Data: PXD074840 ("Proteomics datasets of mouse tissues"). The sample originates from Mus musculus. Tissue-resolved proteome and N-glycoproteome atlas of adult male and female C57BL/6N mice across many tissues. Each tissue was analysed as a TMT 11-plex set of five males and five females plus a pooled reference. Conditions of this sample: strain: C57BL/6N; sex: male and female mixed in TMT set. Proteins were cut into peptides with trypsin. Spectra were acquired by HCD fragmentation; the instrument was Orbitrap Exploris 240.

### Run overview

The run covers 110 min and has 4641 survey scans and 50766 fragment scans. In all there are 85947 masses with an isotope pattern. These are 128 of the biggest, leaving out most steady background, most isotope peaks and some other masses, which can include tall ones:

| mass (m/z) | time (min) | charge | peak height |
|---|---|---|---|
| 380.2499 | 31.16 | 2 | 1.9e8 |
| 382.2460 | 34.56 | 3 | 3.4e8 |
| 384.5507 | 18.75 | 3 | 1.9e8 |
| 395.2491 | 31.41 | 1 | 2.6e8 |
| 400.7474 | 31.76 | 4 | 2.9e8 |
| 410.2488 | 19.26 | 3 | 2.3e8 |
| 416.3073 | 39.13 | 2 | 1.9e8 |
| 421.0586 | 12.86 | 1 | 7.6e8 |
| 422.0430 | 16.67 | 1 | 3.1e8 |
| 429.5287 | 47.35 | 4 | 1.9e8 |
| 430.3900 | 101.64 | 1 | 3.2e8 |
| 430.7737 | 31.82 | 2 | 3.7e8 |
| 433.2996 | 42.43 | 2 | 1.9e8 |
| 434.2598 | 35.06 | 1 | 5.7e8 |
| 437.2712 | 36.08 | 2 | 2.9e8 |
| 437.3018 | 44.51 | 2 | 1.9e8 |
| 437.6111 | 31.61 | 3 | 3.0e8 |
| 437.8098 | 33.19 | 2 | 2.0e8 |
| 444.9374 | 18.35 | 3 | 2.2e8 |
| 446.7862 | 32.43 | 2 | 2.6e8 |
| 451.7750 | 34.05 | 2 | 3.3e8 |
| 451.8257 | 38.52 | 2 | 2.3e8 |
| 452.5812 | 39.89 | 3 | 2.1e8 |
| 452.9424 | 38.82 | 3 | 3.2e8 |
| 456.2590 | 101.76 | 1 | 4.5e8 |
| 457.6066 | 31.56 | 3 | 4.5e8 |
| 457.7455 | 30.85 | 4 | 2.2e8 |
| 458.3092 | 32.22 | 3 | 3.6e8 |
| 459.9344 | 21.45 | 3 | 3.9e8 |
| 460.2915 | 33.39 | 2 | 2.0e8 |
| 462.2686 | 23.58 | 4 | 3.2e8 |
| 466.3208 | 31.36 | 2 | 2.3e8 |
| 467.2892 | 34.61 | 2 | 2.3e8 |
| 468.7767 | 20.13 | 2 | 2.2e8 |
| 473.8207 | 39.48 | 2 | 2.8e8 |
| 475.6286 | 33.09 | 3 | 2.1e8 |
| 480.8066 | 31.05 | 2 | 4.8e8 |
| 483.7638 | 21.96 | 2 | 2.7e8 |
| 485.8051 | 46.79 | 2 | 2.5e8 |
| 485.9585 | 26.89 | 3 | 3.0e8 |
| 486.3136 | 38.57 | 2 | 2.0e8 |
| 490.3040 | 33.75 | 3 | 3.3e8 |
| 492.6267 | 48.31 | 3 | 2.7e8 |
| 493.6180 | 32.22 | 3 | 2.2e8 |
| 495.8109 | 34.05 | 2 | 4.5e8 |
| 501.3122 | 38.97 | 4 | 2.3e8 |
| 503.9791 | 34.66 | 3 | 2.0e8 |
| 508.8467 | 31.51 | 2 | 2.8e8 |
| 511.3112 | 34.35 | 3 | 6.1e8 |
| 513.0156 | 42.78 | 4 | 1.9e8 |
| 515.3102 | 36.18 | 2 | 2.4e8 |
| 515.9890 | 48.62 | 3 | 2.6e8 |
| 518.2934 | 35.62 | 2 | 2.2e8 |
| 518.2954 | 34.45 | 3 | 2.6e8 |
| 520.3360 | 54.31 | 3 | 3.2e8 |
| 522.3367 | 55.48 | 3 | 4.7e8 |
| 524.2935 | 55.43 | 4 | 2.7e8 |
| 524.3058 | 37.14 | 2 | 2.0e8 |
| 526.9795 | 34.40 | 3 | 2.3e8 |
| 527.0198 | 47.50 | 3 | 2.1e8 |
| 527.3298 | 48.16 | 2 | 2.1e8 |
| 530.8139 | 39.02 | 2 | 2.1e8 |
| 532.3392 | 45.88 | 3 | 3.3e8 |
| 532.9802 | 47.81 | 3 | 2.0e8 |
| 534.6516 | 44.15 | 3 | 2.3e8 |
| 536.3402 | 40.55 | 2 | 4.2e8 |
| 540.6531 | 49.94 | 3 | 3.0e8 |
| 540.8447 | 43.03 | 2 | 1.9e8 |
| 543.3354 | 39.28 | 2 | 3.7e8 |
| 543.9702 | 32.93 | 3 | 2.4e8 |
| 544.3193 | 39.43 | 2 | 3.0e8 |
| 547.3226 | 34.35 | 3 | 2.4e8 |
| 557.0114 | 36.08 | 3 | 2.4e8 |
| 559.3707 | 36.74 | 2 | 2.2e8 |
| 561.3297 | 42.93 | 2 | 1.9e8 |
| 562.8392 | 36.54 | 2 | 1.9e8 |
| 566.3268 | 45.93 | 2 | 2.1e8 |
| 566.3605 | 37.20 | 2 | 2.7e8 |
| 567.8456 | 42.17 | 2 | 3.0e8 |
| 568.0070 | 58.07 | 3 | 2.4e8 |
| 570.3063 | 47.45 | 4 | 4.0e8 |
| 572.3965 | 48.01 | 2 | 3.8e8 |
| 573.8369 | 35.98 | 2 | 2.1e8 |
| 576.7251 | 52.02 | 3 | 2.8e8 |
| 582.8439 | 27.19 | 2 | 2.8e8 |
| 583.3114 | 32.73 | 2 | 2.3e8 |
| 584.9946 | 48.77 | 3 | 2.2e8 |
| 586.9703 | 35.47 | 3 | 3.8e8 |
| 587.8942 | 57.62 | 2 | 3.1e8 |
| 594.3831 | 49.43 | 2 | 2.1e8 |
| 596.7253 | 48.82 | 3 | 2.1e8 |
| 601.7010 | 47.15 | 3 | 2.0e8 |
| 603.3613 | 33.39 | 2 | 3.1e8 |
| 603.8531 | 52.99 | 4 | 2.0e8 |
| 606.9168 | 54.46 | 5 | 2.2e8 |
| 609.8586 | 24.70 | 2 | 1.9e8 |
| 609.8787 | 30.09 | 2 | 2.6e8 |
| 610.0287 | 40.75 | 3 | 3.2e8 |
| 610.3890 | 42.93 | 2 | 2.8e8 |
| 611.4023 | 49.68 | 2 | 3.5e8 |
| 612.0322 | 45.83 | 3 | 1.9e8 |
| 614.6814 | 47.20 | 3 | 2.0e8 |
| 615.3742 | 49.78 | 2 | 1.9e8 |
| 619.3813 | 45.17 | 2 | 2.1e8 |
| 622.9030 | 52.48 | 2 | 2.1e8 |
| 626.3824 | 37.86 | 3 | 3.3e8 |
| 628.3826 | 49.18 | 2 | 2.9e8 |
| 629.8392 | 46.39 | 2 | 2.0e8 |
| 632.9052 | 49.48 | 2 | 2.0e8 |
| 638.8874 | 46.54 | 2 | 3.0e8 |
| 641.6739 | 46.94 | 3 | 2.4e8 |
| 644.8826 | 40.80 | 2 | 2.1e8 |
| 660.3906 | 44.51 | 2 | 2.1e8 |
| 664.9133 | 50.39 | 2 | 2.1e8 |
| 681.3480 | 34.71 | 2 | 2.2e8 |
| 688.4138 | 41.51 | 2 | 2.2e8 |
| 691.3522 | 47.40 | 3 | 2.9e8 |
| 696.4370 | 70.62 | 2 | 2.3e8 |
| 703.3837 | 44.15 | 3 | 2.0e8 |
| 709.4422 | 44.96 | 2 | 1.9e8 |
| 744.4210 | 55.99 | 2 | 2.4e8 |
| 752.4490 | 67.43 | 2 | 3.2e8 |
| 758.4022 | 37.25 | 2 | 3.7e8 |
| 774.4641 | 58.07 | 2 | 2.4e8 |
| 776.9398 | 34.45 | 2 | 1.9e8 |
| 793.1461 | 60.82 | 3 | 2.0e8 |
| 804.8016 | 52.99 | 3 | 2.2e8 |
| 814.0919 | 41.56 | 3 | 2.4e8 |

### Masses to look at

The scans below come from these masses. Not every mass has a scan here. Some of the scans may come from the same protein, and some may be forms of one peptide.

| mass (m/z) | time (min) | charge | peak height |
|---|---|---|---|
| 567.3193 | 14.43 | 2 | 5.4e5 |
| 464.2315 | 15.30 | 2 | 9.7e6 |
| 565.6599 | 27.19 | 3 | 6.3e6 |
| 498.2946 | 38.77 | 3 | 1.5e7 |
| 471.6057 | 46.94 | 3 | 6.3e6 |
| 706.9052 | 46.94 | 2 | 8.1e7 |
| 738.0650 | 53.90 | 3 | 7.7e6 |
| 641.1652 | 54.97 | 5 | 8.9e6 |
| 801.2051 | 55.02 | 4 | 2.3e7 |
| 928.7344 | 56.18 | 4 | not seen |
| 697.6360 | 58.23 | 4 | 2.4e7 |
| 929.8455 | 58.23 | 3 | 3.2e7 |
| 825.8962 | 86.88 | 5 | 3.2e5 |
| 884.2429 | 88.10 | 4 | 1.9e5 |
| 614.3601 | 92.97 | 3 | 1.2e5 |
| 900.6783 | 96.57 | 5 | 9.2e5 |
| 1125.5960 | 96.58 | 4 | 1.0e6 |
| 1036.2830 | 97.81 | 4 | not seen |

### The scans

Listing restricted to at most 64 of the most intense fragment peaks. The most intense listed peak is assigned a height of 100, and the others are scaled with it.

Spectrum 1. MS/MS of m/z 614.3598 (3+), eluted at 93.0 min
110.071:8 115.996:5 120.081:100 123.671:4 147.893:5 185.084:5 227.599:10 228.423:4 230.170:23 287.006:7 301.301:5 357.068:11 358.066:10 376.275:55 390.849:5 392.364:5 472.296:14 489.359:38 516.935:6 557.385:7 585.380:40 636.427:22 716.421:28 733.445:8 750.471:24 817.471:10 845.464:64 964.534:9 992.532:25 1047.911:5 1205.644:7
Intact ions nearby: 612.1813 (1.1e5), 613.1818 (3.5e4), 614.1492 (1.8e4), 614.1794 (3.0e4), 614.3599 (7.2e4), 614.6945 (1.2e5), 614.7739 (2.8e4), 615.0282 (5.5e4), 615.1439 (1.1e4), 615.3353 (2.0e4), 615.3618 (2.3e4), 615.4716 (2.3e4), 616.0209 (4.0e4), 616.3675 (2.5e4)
Suggested sequence: [+229.1629]-LEIMEFVNFLK[+229.1629]
P(correct): 99%
Matched peaks:
120.081 → Imm-F
845.464 → b5
376.275 → y1
585.380 → b3
489.359 → y2
716.421 → b4
992.532 → b6
750.471 → y4
230.170 → cleaved tag
636.427 → y3
472.296 → b2
817.471 → a5
964.534 → a6
733.445 → y4-17
1205.644 → b8
557.385 → a3

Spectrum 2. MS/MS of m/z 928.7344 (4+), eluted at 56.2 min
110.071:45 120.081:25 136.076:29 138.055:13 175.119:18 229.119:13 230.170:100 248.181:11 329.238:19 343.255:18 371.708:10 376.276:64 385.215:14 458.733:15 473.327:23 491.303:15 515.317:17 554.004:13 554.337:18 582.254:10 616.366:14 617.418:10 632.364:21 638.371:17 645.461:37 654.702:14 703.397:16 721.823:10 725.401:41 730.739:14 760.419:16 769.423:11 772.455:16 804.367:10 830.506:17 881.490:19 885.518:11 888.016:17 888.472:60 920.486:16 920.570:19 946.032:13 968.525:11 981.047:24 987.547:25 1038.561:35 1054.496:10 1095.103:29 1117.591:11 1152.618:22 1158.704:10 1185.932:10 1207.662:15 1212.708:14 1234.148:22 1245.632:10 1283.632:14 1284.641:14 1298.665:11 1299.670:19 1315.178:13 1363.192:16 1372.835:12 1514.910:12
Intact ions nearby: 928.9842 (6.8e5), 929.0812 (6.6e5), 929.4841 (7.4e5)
Suggested sequence: [+229.1629]-VWTSGQVEEYDLDADDINSRVEMK[+229.1629]PK[+229.1629]
P(correct): 99%
Matched peaks:
230.170 → cleaved tag
376.276 → y1
888.472 → b6
1038.561 → y14^2
136.076 → Imm-Y
1095.103 → y15^2
987.547 → b7
981.047 → y13^2
473.327 → y2
1152.618 → y16^2
1234.148 → y17^2
329.238 → b1
554.337 → y10^3 M+1
888.016 → y11^2
515.317 → b2
830.506 → y10^2
760.419 → b5
703.397 → b4
1363.192 → y19^2
616.366 → b3
554.004 → y10^3
1298.665 → y18^2
1245.632 → b9

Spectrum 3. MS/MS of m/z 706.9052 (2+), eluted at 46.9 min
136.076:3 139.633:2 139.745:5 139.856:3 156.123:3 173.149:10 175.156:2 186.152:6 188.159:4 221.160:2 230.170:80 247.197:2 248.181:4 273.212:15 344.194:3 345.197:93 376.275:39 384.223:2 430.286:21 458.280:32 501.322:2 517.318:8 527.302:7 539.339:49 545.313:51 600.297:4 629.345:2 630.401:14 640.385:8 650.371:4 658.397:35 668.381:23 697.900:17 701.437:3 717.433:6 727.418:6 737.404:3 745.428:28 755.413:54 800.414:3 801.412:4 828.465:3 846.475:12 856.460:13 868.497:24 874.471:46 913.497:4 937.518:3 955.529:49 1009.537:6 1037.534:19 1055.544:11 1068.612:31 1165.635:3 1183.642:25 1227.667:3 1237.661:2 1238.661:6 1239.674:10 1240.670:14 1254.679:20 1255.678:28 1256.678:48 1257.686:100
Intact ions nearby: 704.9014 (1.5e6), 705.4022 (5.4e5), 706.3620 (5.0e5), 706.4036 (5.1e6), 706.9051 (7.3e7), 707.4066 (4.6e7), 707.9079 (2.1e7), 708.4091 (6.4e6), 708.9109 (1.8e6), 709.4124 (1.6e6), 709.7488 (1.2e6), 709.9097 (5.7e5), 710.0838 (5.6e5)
Suggested sequence: [+229.1629]-DISLSEYK[+229.1629]
P(correct): 99%
Matched peaks:
345.197 → b1
230.170 → cleaved tag
755.413 → y4
545.313 → b3
539.339 → y2
955.529 → y6
874.471 → b6
376.275 → y1
658.397 → b4
458.280 → b2
1068.612 → y7
745.428 → b5
868.497 → y5
668.381 → y3
430.286 → a2
1037.534 → b7
697.900 → precursor-18^2
630.401 → a4
856.460 → b6-18
846.475 → a6
640.385 → b4-18
517.318 → a3
527.302 → b3-18
1009.537 → a7
727.418 → b5-18
717.433 → a5
650.371 → y3-18
737.404 → y4-18
937.518 → y6-18
136.076 → Imm-Y

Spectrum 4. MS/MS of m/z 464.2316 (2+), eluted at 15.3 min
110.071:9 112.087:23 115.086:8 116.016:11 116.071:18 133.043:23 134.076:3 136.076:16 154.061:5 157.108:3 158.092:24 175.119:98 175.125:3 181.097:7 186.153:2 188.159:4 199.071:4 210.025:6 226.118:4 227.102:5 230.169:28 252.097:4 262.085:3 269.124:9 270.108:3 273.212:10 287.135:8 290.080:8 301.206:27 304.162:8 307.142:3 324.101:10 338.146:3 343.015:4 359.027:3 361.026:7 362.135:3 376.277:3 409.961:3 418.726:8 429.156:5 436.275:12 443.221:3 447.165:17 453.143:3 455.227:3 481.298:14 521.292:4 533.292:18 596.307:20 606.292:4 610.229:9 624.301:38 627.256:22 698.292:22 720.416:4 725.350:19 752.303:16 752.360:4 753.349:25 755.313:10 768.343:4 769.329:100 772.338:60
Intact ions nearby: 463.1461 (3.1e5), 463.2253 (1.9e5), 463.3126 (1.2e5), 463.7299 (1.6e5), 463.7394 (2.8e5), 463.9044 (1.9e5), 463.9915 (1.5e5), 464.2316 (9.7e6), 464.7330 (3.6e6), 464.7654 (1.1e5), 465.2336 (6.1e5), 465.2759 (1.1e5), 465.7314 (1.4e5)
Suggested sequence: no confident match

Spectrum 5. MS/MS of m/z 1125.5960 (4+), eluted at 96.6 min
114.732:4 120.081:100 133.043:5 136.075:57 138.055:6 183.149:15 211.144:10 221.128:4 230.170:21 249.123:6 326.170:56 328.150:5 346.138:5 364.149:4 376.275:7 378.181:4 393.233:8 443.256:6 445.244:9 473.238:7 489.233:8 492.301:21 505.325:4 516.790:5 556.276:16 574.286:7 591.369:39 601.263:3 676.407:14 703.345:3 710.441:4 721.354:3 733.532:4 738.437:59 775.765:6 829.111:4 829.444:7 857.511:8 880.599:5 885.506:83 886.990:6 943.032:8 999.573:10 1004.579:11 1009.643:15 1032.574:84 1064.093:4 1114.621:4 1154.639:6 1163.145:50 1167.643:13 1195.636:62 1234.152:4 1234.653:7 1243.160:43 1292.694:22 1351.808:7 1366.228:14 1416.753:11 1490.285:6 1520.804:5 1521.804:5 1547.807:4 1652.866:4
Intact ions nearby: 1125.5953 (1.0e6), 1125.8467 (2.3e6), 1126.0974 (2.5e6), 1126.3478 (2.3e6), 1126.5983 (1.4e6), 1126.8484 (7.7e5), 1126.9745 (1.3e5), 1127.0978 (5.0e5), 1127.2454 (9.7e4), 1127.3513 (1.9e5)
Suggested sequence: [+229.1629]-YVVFFFYPLDFTFVC[+57.0215]PTEIIAFSDRADEFK[+229.1629]K[+229.1629]
P(correct): 99%
Matched peaks:
120.081 → Imm-F
1032.574 → b6
885.506 → b5
1195.636 → b7
738.437 → b4
136.075 → Imm-Y
326.170 → internal PLD
1163.145 → y16^2
1243.160 → y17^2
591.369 → b3
1292.694 → b8
230.170 → cleaved tag
492.301 → b2
183.149 → internal PL-28
1009.643 → y4
1366.228 → y19^2
676.407 → y7^2
1167.643 → a7
1004.579 → a6
1416.753 → y20^2
999.573 → y13^2
211.144 → internal PL
393.233 → b1
857.511 → a5
489.233 → internal YPLD
943.032 → y12^2
376.275 → y1
473.238 → internal PLDF
1234.653 → y17-17^2
574.286 → internal PLDFT
1351.808 → y7
829.444 → y17^3 M+1
1154.639 → y16-17^2
775.765 → y16^3
1490.285 → y21^2
249.123 → internal FT
1521.804 → b10 M+1
328.150 → internal PTE
1520.804 → b10
880.599 → y3
346.138 → internal DFT-18
133.043 → Imm-C(cam)
1114.621 → y15^2
1547.807 → y22^2
1234.152 → y17-18^2
221.128 → internal FT-28
733.532 → y2
364.149 → internal DFT
1064.093 → y14^2
710.441 → a4
829.111 → y17^3
505.325 → y4^2
721.354 → internal PLDFTF

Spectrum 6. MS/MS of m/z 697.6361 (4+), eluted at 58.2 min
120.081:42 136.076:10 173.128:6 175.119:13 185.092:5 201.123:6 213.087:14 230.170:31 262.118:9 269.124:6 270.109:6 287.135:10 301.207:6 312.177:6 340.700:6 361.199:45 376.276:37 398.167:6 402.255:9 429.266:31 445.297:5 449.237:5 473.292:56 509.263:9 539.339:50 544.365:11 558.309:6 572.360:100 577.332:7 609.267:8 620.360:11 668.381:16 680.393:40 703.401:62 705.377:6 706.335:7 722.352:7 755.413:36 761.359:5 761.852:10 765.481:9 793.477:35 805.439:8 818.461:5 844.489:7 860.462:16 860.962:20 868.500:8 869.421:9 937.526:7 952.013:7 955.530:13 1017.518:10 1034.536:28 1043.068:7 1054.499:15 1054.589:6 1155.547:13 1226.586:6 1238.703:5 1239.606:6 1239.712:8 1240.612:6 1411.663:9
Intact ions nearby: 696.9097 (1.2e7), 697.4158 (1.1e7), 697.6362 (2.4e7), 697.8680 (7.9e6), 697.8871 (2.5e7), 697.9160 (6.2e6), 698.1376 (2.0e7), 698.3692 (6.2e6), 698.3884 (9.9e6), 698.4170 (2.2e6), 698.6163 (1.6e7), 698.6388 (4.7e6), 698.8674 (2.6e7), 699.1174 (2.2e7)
Against scan 3, this peptide measures about 1374.72 Da heavier. Recurring here: scan 3's y1, y2, y3, y4, y5 and y6.
Suggested sequence: [+229.1629]-ATAVMPDGQFK[+229.1629]DISLSEYK[+229.1629]
P(correct): 99%
Matched peaks:
572.360 → b4
703.401 → b5
473.292 → b3
539.339 → y2
120.081 → Imm-F
376.276 → y1
755.413 → y4
230.170 → cleaved tag
860.962 → b12^2 M+1
668.381 → y3
860.462 → b12^2
213.087 → internal PD
955.530 → y6
620.360 → internal FK[+229.1629]D
544.365 → a4
136.076 → Imm-Y
402.255 → b2
868.500 → y5
1043.068 → y14^2
952.013 → b14-17^2
937.526 → y6-18
844.489 → y10^2
173.128 → internal IS-28
270.109 → internal PDG
301.207 → b1
201.123 → internal IS
398.167 → internal PDGQ
185.092 → internal PD-28
445.297 → a3
Likely interfering peptide: [+229.1629]-AGAPPGLFNVVQGGAATGQFLC[+57.0215]HHR [z=4] - y1 175.119, y2 312.177, b3 429.266, y3 449.237, y4 609.267, b6 680.393, y5 722.352, b7 793.477, y6 869.421, y8 1054.499, b9 1054.589, y9 1155.547, y10 1226.586, y13 1411.663

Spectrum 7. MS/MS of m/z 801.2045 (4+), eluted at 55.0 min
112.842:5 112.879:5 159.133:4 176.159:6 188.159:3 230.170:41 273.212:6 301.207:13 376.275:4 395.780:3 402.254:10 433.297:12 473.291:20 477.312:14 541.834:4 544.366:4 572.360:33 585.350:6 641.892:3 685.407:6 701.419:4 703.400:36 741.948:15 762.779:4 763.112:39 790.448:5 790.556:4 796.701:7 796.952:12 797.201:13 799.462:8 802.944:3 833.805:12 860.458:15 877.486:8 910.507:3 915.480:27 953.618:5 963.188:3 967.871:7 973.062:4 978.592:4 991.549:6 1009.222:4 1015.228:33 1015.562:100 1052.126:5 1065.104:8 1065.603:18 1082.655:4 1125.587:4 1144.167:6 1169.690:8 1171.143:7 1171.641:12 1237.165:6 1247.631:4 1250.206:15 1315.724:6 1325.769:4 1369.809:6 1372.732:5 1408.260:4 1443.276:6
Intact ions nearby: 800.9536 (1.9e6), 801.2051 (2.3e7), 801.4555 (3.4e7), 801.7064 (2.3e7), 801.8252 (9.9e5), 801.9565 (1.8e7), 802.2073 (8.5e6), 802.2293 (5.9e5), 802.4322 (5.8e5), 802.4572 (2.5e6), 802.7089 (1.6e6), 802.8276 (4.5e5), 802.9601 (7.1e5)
Relative to scan 6, the neutral mass is about 414.27 Da heavier. Recurring here: that scan's b1, b2, b3, b4, b5, b12^2 and y1. Shifted by that mass, divided by the ion's charge: scan 6's y2 to 953.618 (y4 here), y3 to 1082.655 (y5 here), y4 to 1169.690 (y6 here), y6 to 1369.809 (y8 here), y14^2 to 1250.206 (y16^2 here).
Suggested sequence: [+229.1629]-ATAVMPDGQFK[+229.1629]DISLSEYK[+229.1629]GK[+229.1629]
P(correct): 99%
Matched peaks:
230.170 → cleaved tag
763.112 → y14^3
703.400 → b5
572.360 → b4
915.480 → b7
473.291 → b3
860.458 → b12^2
1250.206 → y16^2
741.948 → y9^2
477.312 → y4^2
797.201 → precursor-17^4 M+1
301.207 → b1
796.952 → precursor-17^4
433.297 → y2
833.805 → y16^3
402.254 → b2
877.486 → y17^3
1169.690 → y6
799.462 → y10^2
796.701 → precursor-18^4
967.871 → y20^3
273.212 → a1
585.350 → y6^2
1144.167 → y14^2
1369.809 → y8
685.407 → y8^2
1315.724 → y17^2
953.618 → y4
790.556 → y3
376.275 → y1
1082.655 → y5
544.366 → a4
541.834 → y5^2
701.419 → y12^3
1247.631 → b10
641.892 → y7^2
802.944 → b11^2
395.780 → y3^2
910.507 → y18^3

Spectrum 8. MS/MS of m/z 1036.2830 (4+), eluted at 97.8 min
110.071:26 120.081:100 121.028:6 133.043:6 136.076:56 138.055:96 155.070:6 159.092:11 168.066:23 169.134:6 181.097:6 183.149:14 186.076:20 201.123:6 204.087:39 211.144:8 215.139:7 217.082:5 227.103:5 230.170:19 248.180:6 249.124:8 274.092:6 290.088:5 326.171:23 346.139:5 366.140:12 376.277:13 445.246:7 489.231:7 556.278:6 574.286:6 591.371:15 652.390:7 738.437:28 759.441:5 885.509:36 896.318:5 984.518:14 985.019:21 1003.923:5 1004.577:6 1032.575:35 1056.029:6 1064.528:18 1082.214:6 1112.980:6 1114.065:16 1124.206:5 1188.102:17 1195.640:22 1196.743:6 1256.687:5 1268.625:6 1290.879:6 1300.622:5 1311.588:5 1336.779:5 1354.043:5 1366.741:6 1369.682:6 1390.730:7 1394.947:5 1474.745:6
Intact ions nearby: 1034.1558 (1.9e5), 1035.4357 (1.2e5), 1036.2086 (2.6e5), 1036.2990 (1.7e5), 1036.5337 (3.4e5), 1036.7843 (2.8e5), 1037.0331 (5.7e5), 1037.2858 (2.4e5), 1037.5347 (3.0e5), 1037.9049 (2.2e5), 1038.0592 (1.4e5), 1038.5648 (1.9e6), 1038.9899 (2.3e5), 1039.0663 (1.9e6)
Compared with scan 5, the neutral mass is about 357.25 Da lighter. The peaks in common include scan 5's b3, b4, b5, b6, b7 and y1. Shifted by that mass, divided by the ion's charge: that scan's y4 to 652.390 (y3 here), y16^2 to 984.518 (y15^2 here), y17^2 to 1064.528 (y16^2 here).
Suggested sequence: [+229.1629]-YVVFFFYPLDFTFVC[+57.0215]PTEIIAFSDRADEFK[+229.1629]
P(correct): 90%
Matched peaks:
120.081 → Imm-F
136.076 → Imm-Y
885.509 → b5
1032.575 → b6
738.437 → b4
326.171 → internal PLD
1195.640 → b7
985.019 → y15^2 M+1
230.170 → cleaved tag
1064.528 → y16^2
1114.065 → y17^2
591.371 → b3
984.518 → y15^2
183.149 → internal PL-28
376.277 → y1
249.124 → internal FT
211.144 → internal PL
652.390 → y3
133.043 → Imm-C(cam)
1056.029 → y16-17^2
1004.577 → a6
574.286 → internal PLDFT

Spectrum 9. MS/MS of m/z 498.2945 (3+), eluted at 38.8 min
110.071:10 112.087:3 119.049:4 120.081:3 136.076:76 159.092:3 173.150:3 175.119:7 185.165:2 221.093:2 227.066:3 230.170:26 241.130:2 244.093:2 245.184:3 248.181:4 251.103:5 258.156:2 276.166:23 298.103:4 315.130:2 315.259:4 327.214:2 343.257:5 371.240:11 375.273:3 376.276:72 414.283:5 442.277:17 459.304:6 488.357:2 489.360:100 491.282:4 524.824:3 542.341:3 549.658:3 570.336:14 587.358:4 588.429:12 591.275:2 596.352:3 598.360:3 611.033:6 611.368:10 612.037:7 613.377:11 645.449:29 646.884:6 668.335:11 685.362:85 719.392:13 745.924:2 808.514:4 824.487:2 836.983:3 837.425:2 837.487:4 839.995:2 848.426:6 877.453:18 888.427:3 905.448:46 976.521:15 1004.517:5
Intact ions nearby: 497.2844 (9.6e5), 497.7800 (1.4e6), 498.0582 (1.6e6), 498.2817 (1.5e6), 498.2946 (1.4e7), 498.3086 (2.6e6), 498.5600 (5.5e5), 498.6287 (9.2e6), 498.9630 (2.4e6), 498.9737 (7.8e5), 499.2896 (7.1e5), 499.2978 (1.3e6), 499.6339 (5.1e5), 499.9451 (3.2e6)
Suggested sequence: RTIAQDYGVLK[+229.1629]
P(correct): 99%
Matched peaks:
489.360 → y2
685.362 → b6
136.076 → Imm-Y
376.276 → y1
905.448 → b8
645.449 → y4
230.170 → cleaved tag
877.453 → a8
442.277 → b4
976.521 → a9
570.336 → b5
588.429 → y3
371.240 → b3
668.335 → b6-17
848.426 → b7
1004.517 → b9
414.283 → a4
808.514 → y5
542.341 → a5
245.184 → y2^2
112.087 → Imm-R-17
888.427 → b8-17
221.093 → internal YG
258.156 → b2
244.093 → internal QD
315.130 → internal AQD
241.130 → b2-17

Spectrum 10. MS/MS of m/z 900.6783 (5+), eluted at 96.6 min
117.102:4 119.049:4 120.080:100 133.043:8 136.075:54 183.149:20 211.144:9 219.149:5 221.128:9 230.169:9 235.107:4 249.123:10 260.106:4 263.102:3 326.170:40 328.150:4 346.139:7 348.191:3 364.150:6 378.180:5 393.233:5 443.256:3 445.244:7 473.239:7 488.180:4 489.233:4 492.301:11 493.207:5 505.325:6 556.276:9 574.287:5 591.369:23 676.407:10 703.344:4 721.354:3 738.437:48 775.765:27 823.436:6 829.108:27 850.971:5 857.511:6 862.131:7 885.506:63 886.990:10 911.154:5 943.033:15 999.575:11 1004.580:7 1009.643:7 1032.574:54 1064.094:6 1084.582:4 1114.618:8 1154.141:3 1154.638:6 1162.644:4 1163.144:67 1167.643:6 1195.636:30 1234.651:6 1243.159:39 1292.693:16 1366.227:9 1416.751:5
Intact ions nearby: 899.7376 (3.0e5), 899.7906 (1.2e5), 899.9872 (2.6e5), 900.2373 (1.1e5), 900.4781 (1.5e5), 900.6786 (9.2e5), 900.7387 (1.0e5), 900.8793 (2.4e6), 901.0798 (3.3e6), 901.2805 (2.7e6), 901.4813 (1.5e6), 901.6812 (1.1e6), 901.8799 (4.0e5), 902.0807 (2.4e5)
Same neutral mass as scan 5, at another charge and at about the same time. Shared peaks include scan 5's y14^2, y15^2, y16^2, y16^3, y17^2, y17^3, y19^2 and y20^2.
Suggested sequence: [+229.1629]-YVVFFFYPLDFTFVC[+57.0215]PTEIIAFSDRADEFK[+229.1629]K[+229.1629]
P(correct): 99%
Matched peaks:
120.080 → Imm-F
1163.144 → y16^2
885.506 → b5
136.075 → Imm-Y
1032.574 → b6
738.437 → b4
326.170 → internal PLD
1243.159 → y17^2
1195.636 → b7
775.765 → y16^3
829.108 → y17^3
591.369 → b3
183.149 → internal PL-28
1292.693 → b8
943.033 → y12^2
492.301 → b2
999.575 → y13^2
676.407 → y7^2
249.123 → internal FT
1366.227 → y19^2
211.144 → internal PL
230.169 → cleaved tag
221.128 → internal FT-28
133.043 → Imm-C(cam)
1114.618 → y15^2
346.139 → internal DFT-18
1009.643 → y4
1004.580 → a6
862.131 → y18^3
473.239 → internal PLDF
857.511 → a5
1154.638 → y16-17^2
364.150 → internal DFT
1167.643 → a7
1064.094 → y14^2
1234.651 → y17-17^2
505.325 → y4^2
393.233 → b1
850.971 → y10^2
574.287 → internal PLDFT
1416.751 → y20^2
911.154 → y19^3
260.106 → internal VC[+57.0215]
489.233 → internal YPLD
488.180 → internal C[+57.0215]PTE
235.107 → internal FS
328.150 → internal PTE
348.191 → internal TFV
721.354 → internal PLDFTF
263.102 → internal DF
1154.141 → y16-18^2

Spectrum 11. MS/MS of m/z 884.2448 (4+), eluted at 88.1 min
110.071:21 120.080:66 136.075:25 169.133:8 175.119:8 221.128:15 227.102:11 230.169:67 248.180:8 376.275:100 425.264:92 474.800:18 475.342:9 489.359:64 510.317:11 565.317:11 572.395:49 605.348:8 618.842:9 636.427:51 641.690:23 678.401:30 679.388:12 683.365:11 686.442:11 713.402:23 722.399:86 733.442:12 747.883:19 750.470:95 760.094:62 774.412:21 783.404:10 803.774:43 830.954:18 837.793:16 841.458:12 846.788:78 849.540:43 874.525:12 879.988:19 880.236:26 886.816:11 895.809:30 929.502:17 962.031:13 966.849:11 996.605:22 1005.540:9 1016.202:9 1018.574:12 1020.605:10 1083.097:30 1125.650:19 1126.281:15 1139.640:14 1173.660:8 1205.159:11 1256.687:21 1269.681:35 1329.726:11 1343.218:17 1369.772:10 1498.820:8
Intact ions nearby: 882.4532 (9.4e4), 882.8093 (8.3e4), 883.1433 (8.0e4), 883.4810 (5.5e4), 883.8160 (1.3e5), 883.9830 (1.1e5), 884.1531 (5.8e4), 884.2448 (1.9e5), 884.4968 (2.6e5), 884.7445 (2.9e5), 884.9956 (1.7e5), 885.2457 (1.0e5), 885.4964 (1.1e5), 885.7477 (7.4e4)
Relative to scan 1, this peptide measures about 1692.89 Da heavier. The peaks in common include that scan's y1, y2, y3 and y4.
Suggested sequence: [+229.1629]-FK[+229.1629]DVAGC[+57.0215]EEAK[+229.1629]LEIMEFVNFLK[+229.1629]
P(correct): 99%
Matched peaks:
376.275 → y1
750.470 → y4
425.264 → b3^2
722.399 → b13^3
846.788 → b16^3
230.169 → cleaved tag
120.080 → Imm-F
489.359 → y2
760.094 → b14^3
636.427 → y3
803.774 → b15^3
1269.681 → b16^2
1083.097 → b13^2
895.809 → b17^3
880.236 → precursor-17^4 M+1
641.690 → b11^3
996.605 → y6
1256.687 → y8
747.883 → b9^2
879.988 → precursor-17^4
1125.650 → y7
474.800 → b4^2
1343.218 → b17^2
1139.640 → b14^2
962.031 → b11^2
733.442 → y4-17
679.388 → b12^3
1018.574 → b12^2
510.317 → b5^2
1205.159 → b15^2
966.849 → b19^3
683.365 → b8^2
783.404 → b10^2
1369.772 → y9
1020.605 → y13^2
618.842 → b7^2
1498.820 → y10

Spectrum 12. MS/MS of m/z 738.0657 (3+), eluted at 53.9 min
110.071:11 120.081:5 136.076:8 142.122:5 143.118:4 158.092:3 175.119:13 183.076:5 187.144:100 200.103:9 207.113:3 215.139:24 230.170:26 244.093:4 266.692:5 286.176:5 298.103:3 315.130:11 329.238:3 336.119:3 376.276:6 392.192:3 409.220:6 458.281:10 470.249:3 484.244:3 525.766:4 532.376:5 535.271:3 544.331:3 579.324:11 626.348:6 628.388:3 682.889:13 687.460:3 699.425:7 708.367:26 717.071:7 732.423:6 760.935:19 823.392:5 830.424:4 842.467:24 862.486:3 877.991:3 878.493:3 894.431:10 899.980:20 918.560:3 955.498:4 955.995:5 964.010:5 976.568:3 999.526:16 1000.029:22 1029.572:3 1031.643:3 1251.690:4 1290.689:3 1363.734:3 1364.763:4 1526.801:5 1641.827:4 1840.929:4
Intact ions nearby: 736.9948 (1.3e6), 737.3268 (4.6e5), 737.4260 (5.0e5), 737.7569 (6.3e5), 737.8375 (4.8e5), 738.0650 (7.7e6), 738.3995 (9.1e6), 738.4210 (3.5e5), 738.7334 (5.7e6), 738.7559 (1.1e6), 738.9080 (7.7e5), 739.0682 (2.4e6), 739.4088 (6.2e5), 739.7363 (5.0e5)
Suggested sequence: TIAQDYGVLK[+229.1629]ADEGISFR
P(correct): 99%
Matched peaks:
187.144 → a2
708.367 → y6
230.170 → cleaved tag
215.139 → b2
842.467 → y13^2
1000.029 → y16^2 M+1
899.980 → y14^2
760.935 → y12^2
999.526 → y16^2
175.119 → y1
682.889 → y10^2
579.324 → y5
315.130 → internal AQD
894.431 → y8
200.103 → internal AQ
136.076 → Imm-Y
626.348 → y9^2
732.423 → y11^2
409.220 → y3
955.995 → y15-17^2 M+1
964.010 → y15^2
120.081 → Imm-F
823.392 → y7
286.176 → b3
1364.763 → y10
955.498 → y15-17^2
1251.690 → y9
244.093 → internal QD
336.119 → internal DYG
158.092 → y1-17
544.331 → internal K[+229.1629]AD
392.192 → y3-17

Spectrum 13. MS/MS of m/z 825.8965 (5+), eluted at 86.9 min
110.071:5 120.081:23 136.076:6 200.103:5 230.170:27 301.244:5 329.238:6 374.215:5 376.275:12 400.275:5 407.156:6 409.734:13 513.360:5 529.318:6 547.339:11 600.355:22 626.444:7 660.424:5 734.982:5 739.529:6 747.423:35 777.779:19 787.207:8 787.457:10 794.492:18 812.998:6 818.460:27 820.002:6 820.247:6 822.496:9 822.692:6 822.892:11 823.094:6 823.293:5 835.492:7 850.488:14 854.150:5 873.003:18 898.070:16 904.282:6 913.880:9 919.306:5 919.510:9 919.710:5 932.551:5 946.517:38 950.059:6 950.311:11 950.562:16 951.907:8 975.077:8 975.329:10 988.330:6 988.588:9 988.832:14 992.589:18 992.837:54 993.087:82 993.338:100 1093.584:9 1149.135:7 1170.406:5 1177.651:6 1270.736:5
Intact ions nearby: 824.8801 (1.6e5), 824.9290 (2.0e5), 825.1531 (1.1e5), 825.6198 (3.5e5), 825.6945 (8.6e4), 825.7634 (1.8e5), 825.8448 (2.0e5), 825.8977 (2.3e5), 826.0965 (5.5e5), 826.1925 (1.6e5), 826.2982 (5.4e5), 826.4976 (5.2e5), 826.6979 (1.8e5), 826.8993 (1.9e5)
Suggested sequence: [+229.1629]-VALLLLEK[+229.1629]EVLDK[+229.1629]NDMVQLLGPRPFTEK[+229.1629]
P(correct): 90%
Matched peaks:
230.170 → cleaved tag
120.081 → Imm-F
777.779 → y16^3
794.492 → b15^3
873.003 → y13^2
898.070 → b12^2
850.488 → y5
376.275 → y1
822.892 → precursor-17^5 M+2
822.496 → precursor-17^5
913.880 → b18^3
626.444 → b4
822.692 → precursor-17^5 M+1
329.238 → b1
739.529 → b5
823.094 → precursor-17^5 M+3
513.360 → b3
400.275 → b2
301.244 → a1

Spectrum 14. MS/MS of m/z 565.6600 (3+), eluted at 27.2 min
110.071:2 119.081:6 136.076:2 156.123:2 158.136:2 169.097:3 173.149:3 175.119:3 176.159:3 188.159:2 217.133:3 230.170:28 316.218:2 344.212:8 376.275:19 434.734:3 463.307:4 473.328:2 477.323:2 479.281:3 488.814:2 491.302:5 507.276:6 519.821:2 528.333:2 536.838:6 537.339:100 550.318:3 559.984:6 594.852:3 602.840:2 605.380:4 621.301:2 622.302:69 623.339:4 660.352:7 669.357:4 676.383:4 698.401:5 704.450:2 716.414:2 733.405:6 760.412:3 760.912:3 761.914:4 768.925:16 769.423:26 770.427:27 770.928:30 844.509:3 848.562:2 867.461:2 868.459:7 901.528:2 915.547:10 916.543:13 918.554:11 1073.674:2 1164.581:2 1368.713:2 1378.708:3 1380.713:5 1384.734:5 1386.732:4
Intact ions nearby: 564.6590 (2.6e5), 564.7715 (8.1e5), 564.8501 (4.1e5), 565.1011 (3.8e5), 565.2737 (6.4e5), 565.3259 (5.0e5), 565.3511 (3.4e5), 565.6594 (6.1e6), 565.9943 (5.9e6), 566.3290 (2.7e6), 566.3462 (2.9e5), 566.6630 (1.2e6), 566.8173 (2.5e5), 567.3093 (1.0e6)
Suggested sequence: [+229.1629]-NYDPQK[+229.1629]DK[+229.1629]
P(correct): 99%
Matched peaks:
537.339 → y5^2
622.302 → b3
230.170 → cleaved tag
376.275 → y1
344.212 → b1
660.352 → b7^2
559.984 → precursor-17^3
507.276 → b2
698.401 → internal DPQK[+229.1629]
491.302 → y2
676.383 → y7^2
479.281 → a2
594.852 → y6^2
488.814 → y4^2
316.218 → a1
848.562 → y3
602.840 → b6^2
1073.674 → y5
136.076 → Imm-Y
528.333 → y5-18^2

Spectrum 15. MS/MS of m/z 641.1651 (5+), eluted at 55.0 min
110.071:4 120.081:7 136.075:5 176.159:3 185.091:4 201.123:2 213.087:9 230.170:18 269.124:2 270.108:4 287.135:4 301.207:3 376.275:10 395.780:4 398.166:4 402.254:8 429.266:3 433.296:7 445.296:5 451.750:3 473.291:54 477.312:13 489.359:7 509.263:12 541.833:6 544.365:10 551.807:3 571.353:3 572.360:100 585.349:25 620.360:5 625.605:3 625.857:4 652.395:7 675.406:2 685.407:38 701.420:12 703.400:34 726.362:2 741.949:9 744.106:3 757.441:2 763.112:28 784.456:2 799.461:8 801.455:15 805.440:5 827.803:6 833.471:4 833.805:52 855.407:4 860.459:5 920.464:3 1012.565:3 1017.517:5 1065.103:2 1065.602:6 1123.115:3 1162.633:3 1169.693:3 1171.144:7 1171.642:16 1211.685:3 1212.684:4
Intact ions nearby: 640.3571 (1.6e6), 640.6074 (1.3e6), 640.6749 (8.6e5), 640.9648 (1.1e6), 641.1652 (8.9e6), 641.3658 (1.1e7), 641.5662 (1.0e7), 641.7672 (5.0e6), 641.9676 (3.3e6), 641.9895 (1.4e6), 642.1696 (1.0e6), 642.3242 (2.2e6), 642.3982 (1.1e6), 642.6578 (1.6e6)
The same neutral mass as scan 7, in a different charge state and at about the same time. Shared peaks include that scan's y6, y6^2, y8^2, y9^2, y10^2, y12^3, y14^3 and y16^3.
Suggested sequence: [+229.1629]-ATAVMPDGQFK[+229.1629]DISLSEYK[+229.1629]GK[+229.1629]
P(correct): 99%
Matched peaks:
572.360 → b4
473.291 → b3
833.805 → y16^3
685.407 → y8^2
703.400 → b5
763.112 → y14^3
585.349 → y6^2
230.170 → cleaved tag
801.455 → y15^3
477.312 → y4^2
701.420 → y12^3
544.365 → a4
376.275 → y1
741.949 → y9^2
213.087 → internal PD
799.461 → y10^2
402.254 → b2
652.395 → y11^3
433.296 → y2
120.081 → Imm-F
541.833 → y5^2
136.075 → Imm-Y
620.360 → internal FK[+229.1629]D
860.459 → b12^2
445.296 → a3
185.091 → internal PD-28
395.780 → y3^2
398.166 → internal PDGQ
270.108 → internal PDG
1169.693 → y6
301.207 → b1
744.106 → y13^3
675.406 → a5
201.123 → internal IS

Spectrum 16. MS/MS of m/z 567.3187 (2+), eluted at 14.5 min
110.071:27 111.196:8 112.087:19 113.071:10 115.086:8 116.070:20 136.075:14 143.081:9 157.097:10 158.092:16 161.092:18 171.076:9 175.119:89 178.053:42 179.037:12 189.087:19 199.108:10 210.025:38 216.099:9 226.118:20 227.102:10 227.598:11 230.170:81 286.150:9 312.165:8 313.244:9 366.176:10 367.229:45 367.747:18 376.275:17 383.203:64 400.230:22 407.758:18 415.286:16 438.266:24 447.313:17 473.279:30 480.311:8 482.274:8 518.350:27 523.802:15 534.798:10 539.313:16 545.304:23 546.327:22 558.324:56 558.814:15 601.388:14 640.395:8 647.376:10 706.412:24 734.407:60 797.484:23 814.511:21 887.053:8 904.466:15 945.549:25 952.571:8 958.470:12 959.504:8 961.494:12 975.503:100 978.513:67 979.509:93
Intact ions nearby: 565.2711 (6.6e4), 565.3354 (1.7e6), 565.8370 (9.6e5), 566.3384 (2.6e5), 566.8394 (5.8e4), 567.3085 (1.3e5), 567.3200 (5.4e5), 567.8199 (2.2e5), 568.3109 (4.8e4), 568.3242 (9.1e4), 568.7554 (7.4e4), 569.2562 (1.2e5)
Suggested sequence: STMGK[+229.1629]PQR
P(correct): 98%
Matched peaks:
175.119 → y1
230.170 → cleaved tag
383.203 → y3-17
734.407 → b5
473.279 → y6^2
945.549 → y6
706.412 → a5
797.484 → y5-17
546.327 → internal MGK[+229.1629]
400.230 → y3
814.511 → y5
112.087 → Imm-R-17
189.087 → b2
161.092 → a2
407.758 → y5^2
158.092 → y1-17
523.802 → y7^2
647.376 → internal TMGK[+229.1629]
286.150 → y2-17
171.076 → b2-18
640.395 → internal GK[+229.1629]PQ

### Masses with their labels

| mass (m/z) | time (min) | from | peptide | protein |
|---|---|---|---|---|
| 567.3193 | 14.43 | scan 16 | STMGK[+229.1629]PQR | Rpl10a |
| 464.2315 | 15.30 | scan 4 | unlabelled | - |
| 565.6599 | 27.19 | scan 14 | [+229.1629]-NYDPQK[+229.1629]DK[+229.1629] | Rpl10a |
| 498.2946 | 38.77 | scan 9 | RTIAQDYGVLK[+229.1629] | Prdx1 |
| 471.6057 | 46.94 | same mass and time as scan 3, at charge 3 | [+229.1629]-DISLSEYK[+229.1629] | Prdx1 |
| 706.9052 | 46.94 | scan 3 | [+229.1629]-DISLSEYK[+229.1629] | Prdx1 |
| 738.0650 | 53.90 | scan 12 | TIAQDYGVLK[+229.1629]ADEGISFR | Prdx1 |
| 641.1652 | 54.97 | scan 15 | [+229.1629]-ATAVMPDGQFK[+229.1629]DISLSEYK[+229.1629]GK[+229.1629] | Prdx1 |
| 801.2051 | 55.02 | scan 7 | [+229.1629]-ATAVMPDGQFK[+229.1629]DISLSEYK[+229.1629]GK[+229.1629] | Prdx1 |
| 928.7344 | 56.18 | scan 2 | [+229.1629]-VWTSGQVEEYDLDADDINSRVEMK[+229.1629]PK[+229.1629] | Aqp1 |
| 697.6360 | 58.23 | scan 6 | [+229.1629]-ATAVMPDGQFK[+229.1629]DISLSEYK[+229.1629] | Prdx1 |
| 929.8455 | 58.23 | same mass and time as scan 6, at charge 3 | [+229.1629]-ATAVMPDGQFK[+229.1629]DISLSEYK[+229.1629] | Prdx1 |
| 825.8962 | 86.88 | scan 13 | [+229.1629]-VALLLLEK[+229.1629]EVLDK[+229.1629]NDMVQLLGPRPFTEK[+229.1629] | Afg3l2 |
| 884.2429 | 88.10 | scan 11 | [+229.1629]-FK[+229.1629]DVAGC[+57.0215]EEAK[+229.1629]LEIMEFVNFLK[+229.1629] | Afg3l2 |
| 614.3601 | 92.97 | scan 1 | [+229.1629]-LEIMEFVNFLK[+229.1629] | Afg3l2 (or a close relative) |
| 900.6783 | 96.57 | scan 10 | [+229.1629]-YVVFFFYPLDFTFVC[+57.0215]PTEIIAFSDRADEFK[+229.1629]K[+229.1629] | Prdx1 |
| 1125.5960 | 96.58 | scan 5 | [+229.1629]-YVVFFFYPLDFTFVC[+57.0215]PTEIIAFSDRADEFK[+229.1629]K[+229.1629] | Prdx1 |
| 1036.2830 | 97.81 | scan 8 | [+229.1629]-YVVFFFYPLDFTFVC[+57.0215]PTEIIAFSDRADEFK[+229.1629] | Prdx1 |

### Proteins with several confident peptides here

- Scans 1, 11 and 13: 3 peptides of Mitochondrial inner membrane m-AAA protease component AFG3L2 (Afg3l2, Q8JZQ2). These scans cover residues 306-327 and 725-752 of its 802 residues. 1 of the peptides could also come from a close relative.
- Scans 3, 5, 6, 7, 8, 9, 10, 12 and 15: 7 peptides of Peroxiredoxin-1 (Prdx1, P35700). These scans cover residues 17-68 and 110-128 of its 199 residues.
- Scans 14 and 16: 2 peptides of Large ribosomal subunit protein uL1 (Rpl10a, P53026). These scans cover residues 40-47 and 208-215 of its 217 residues.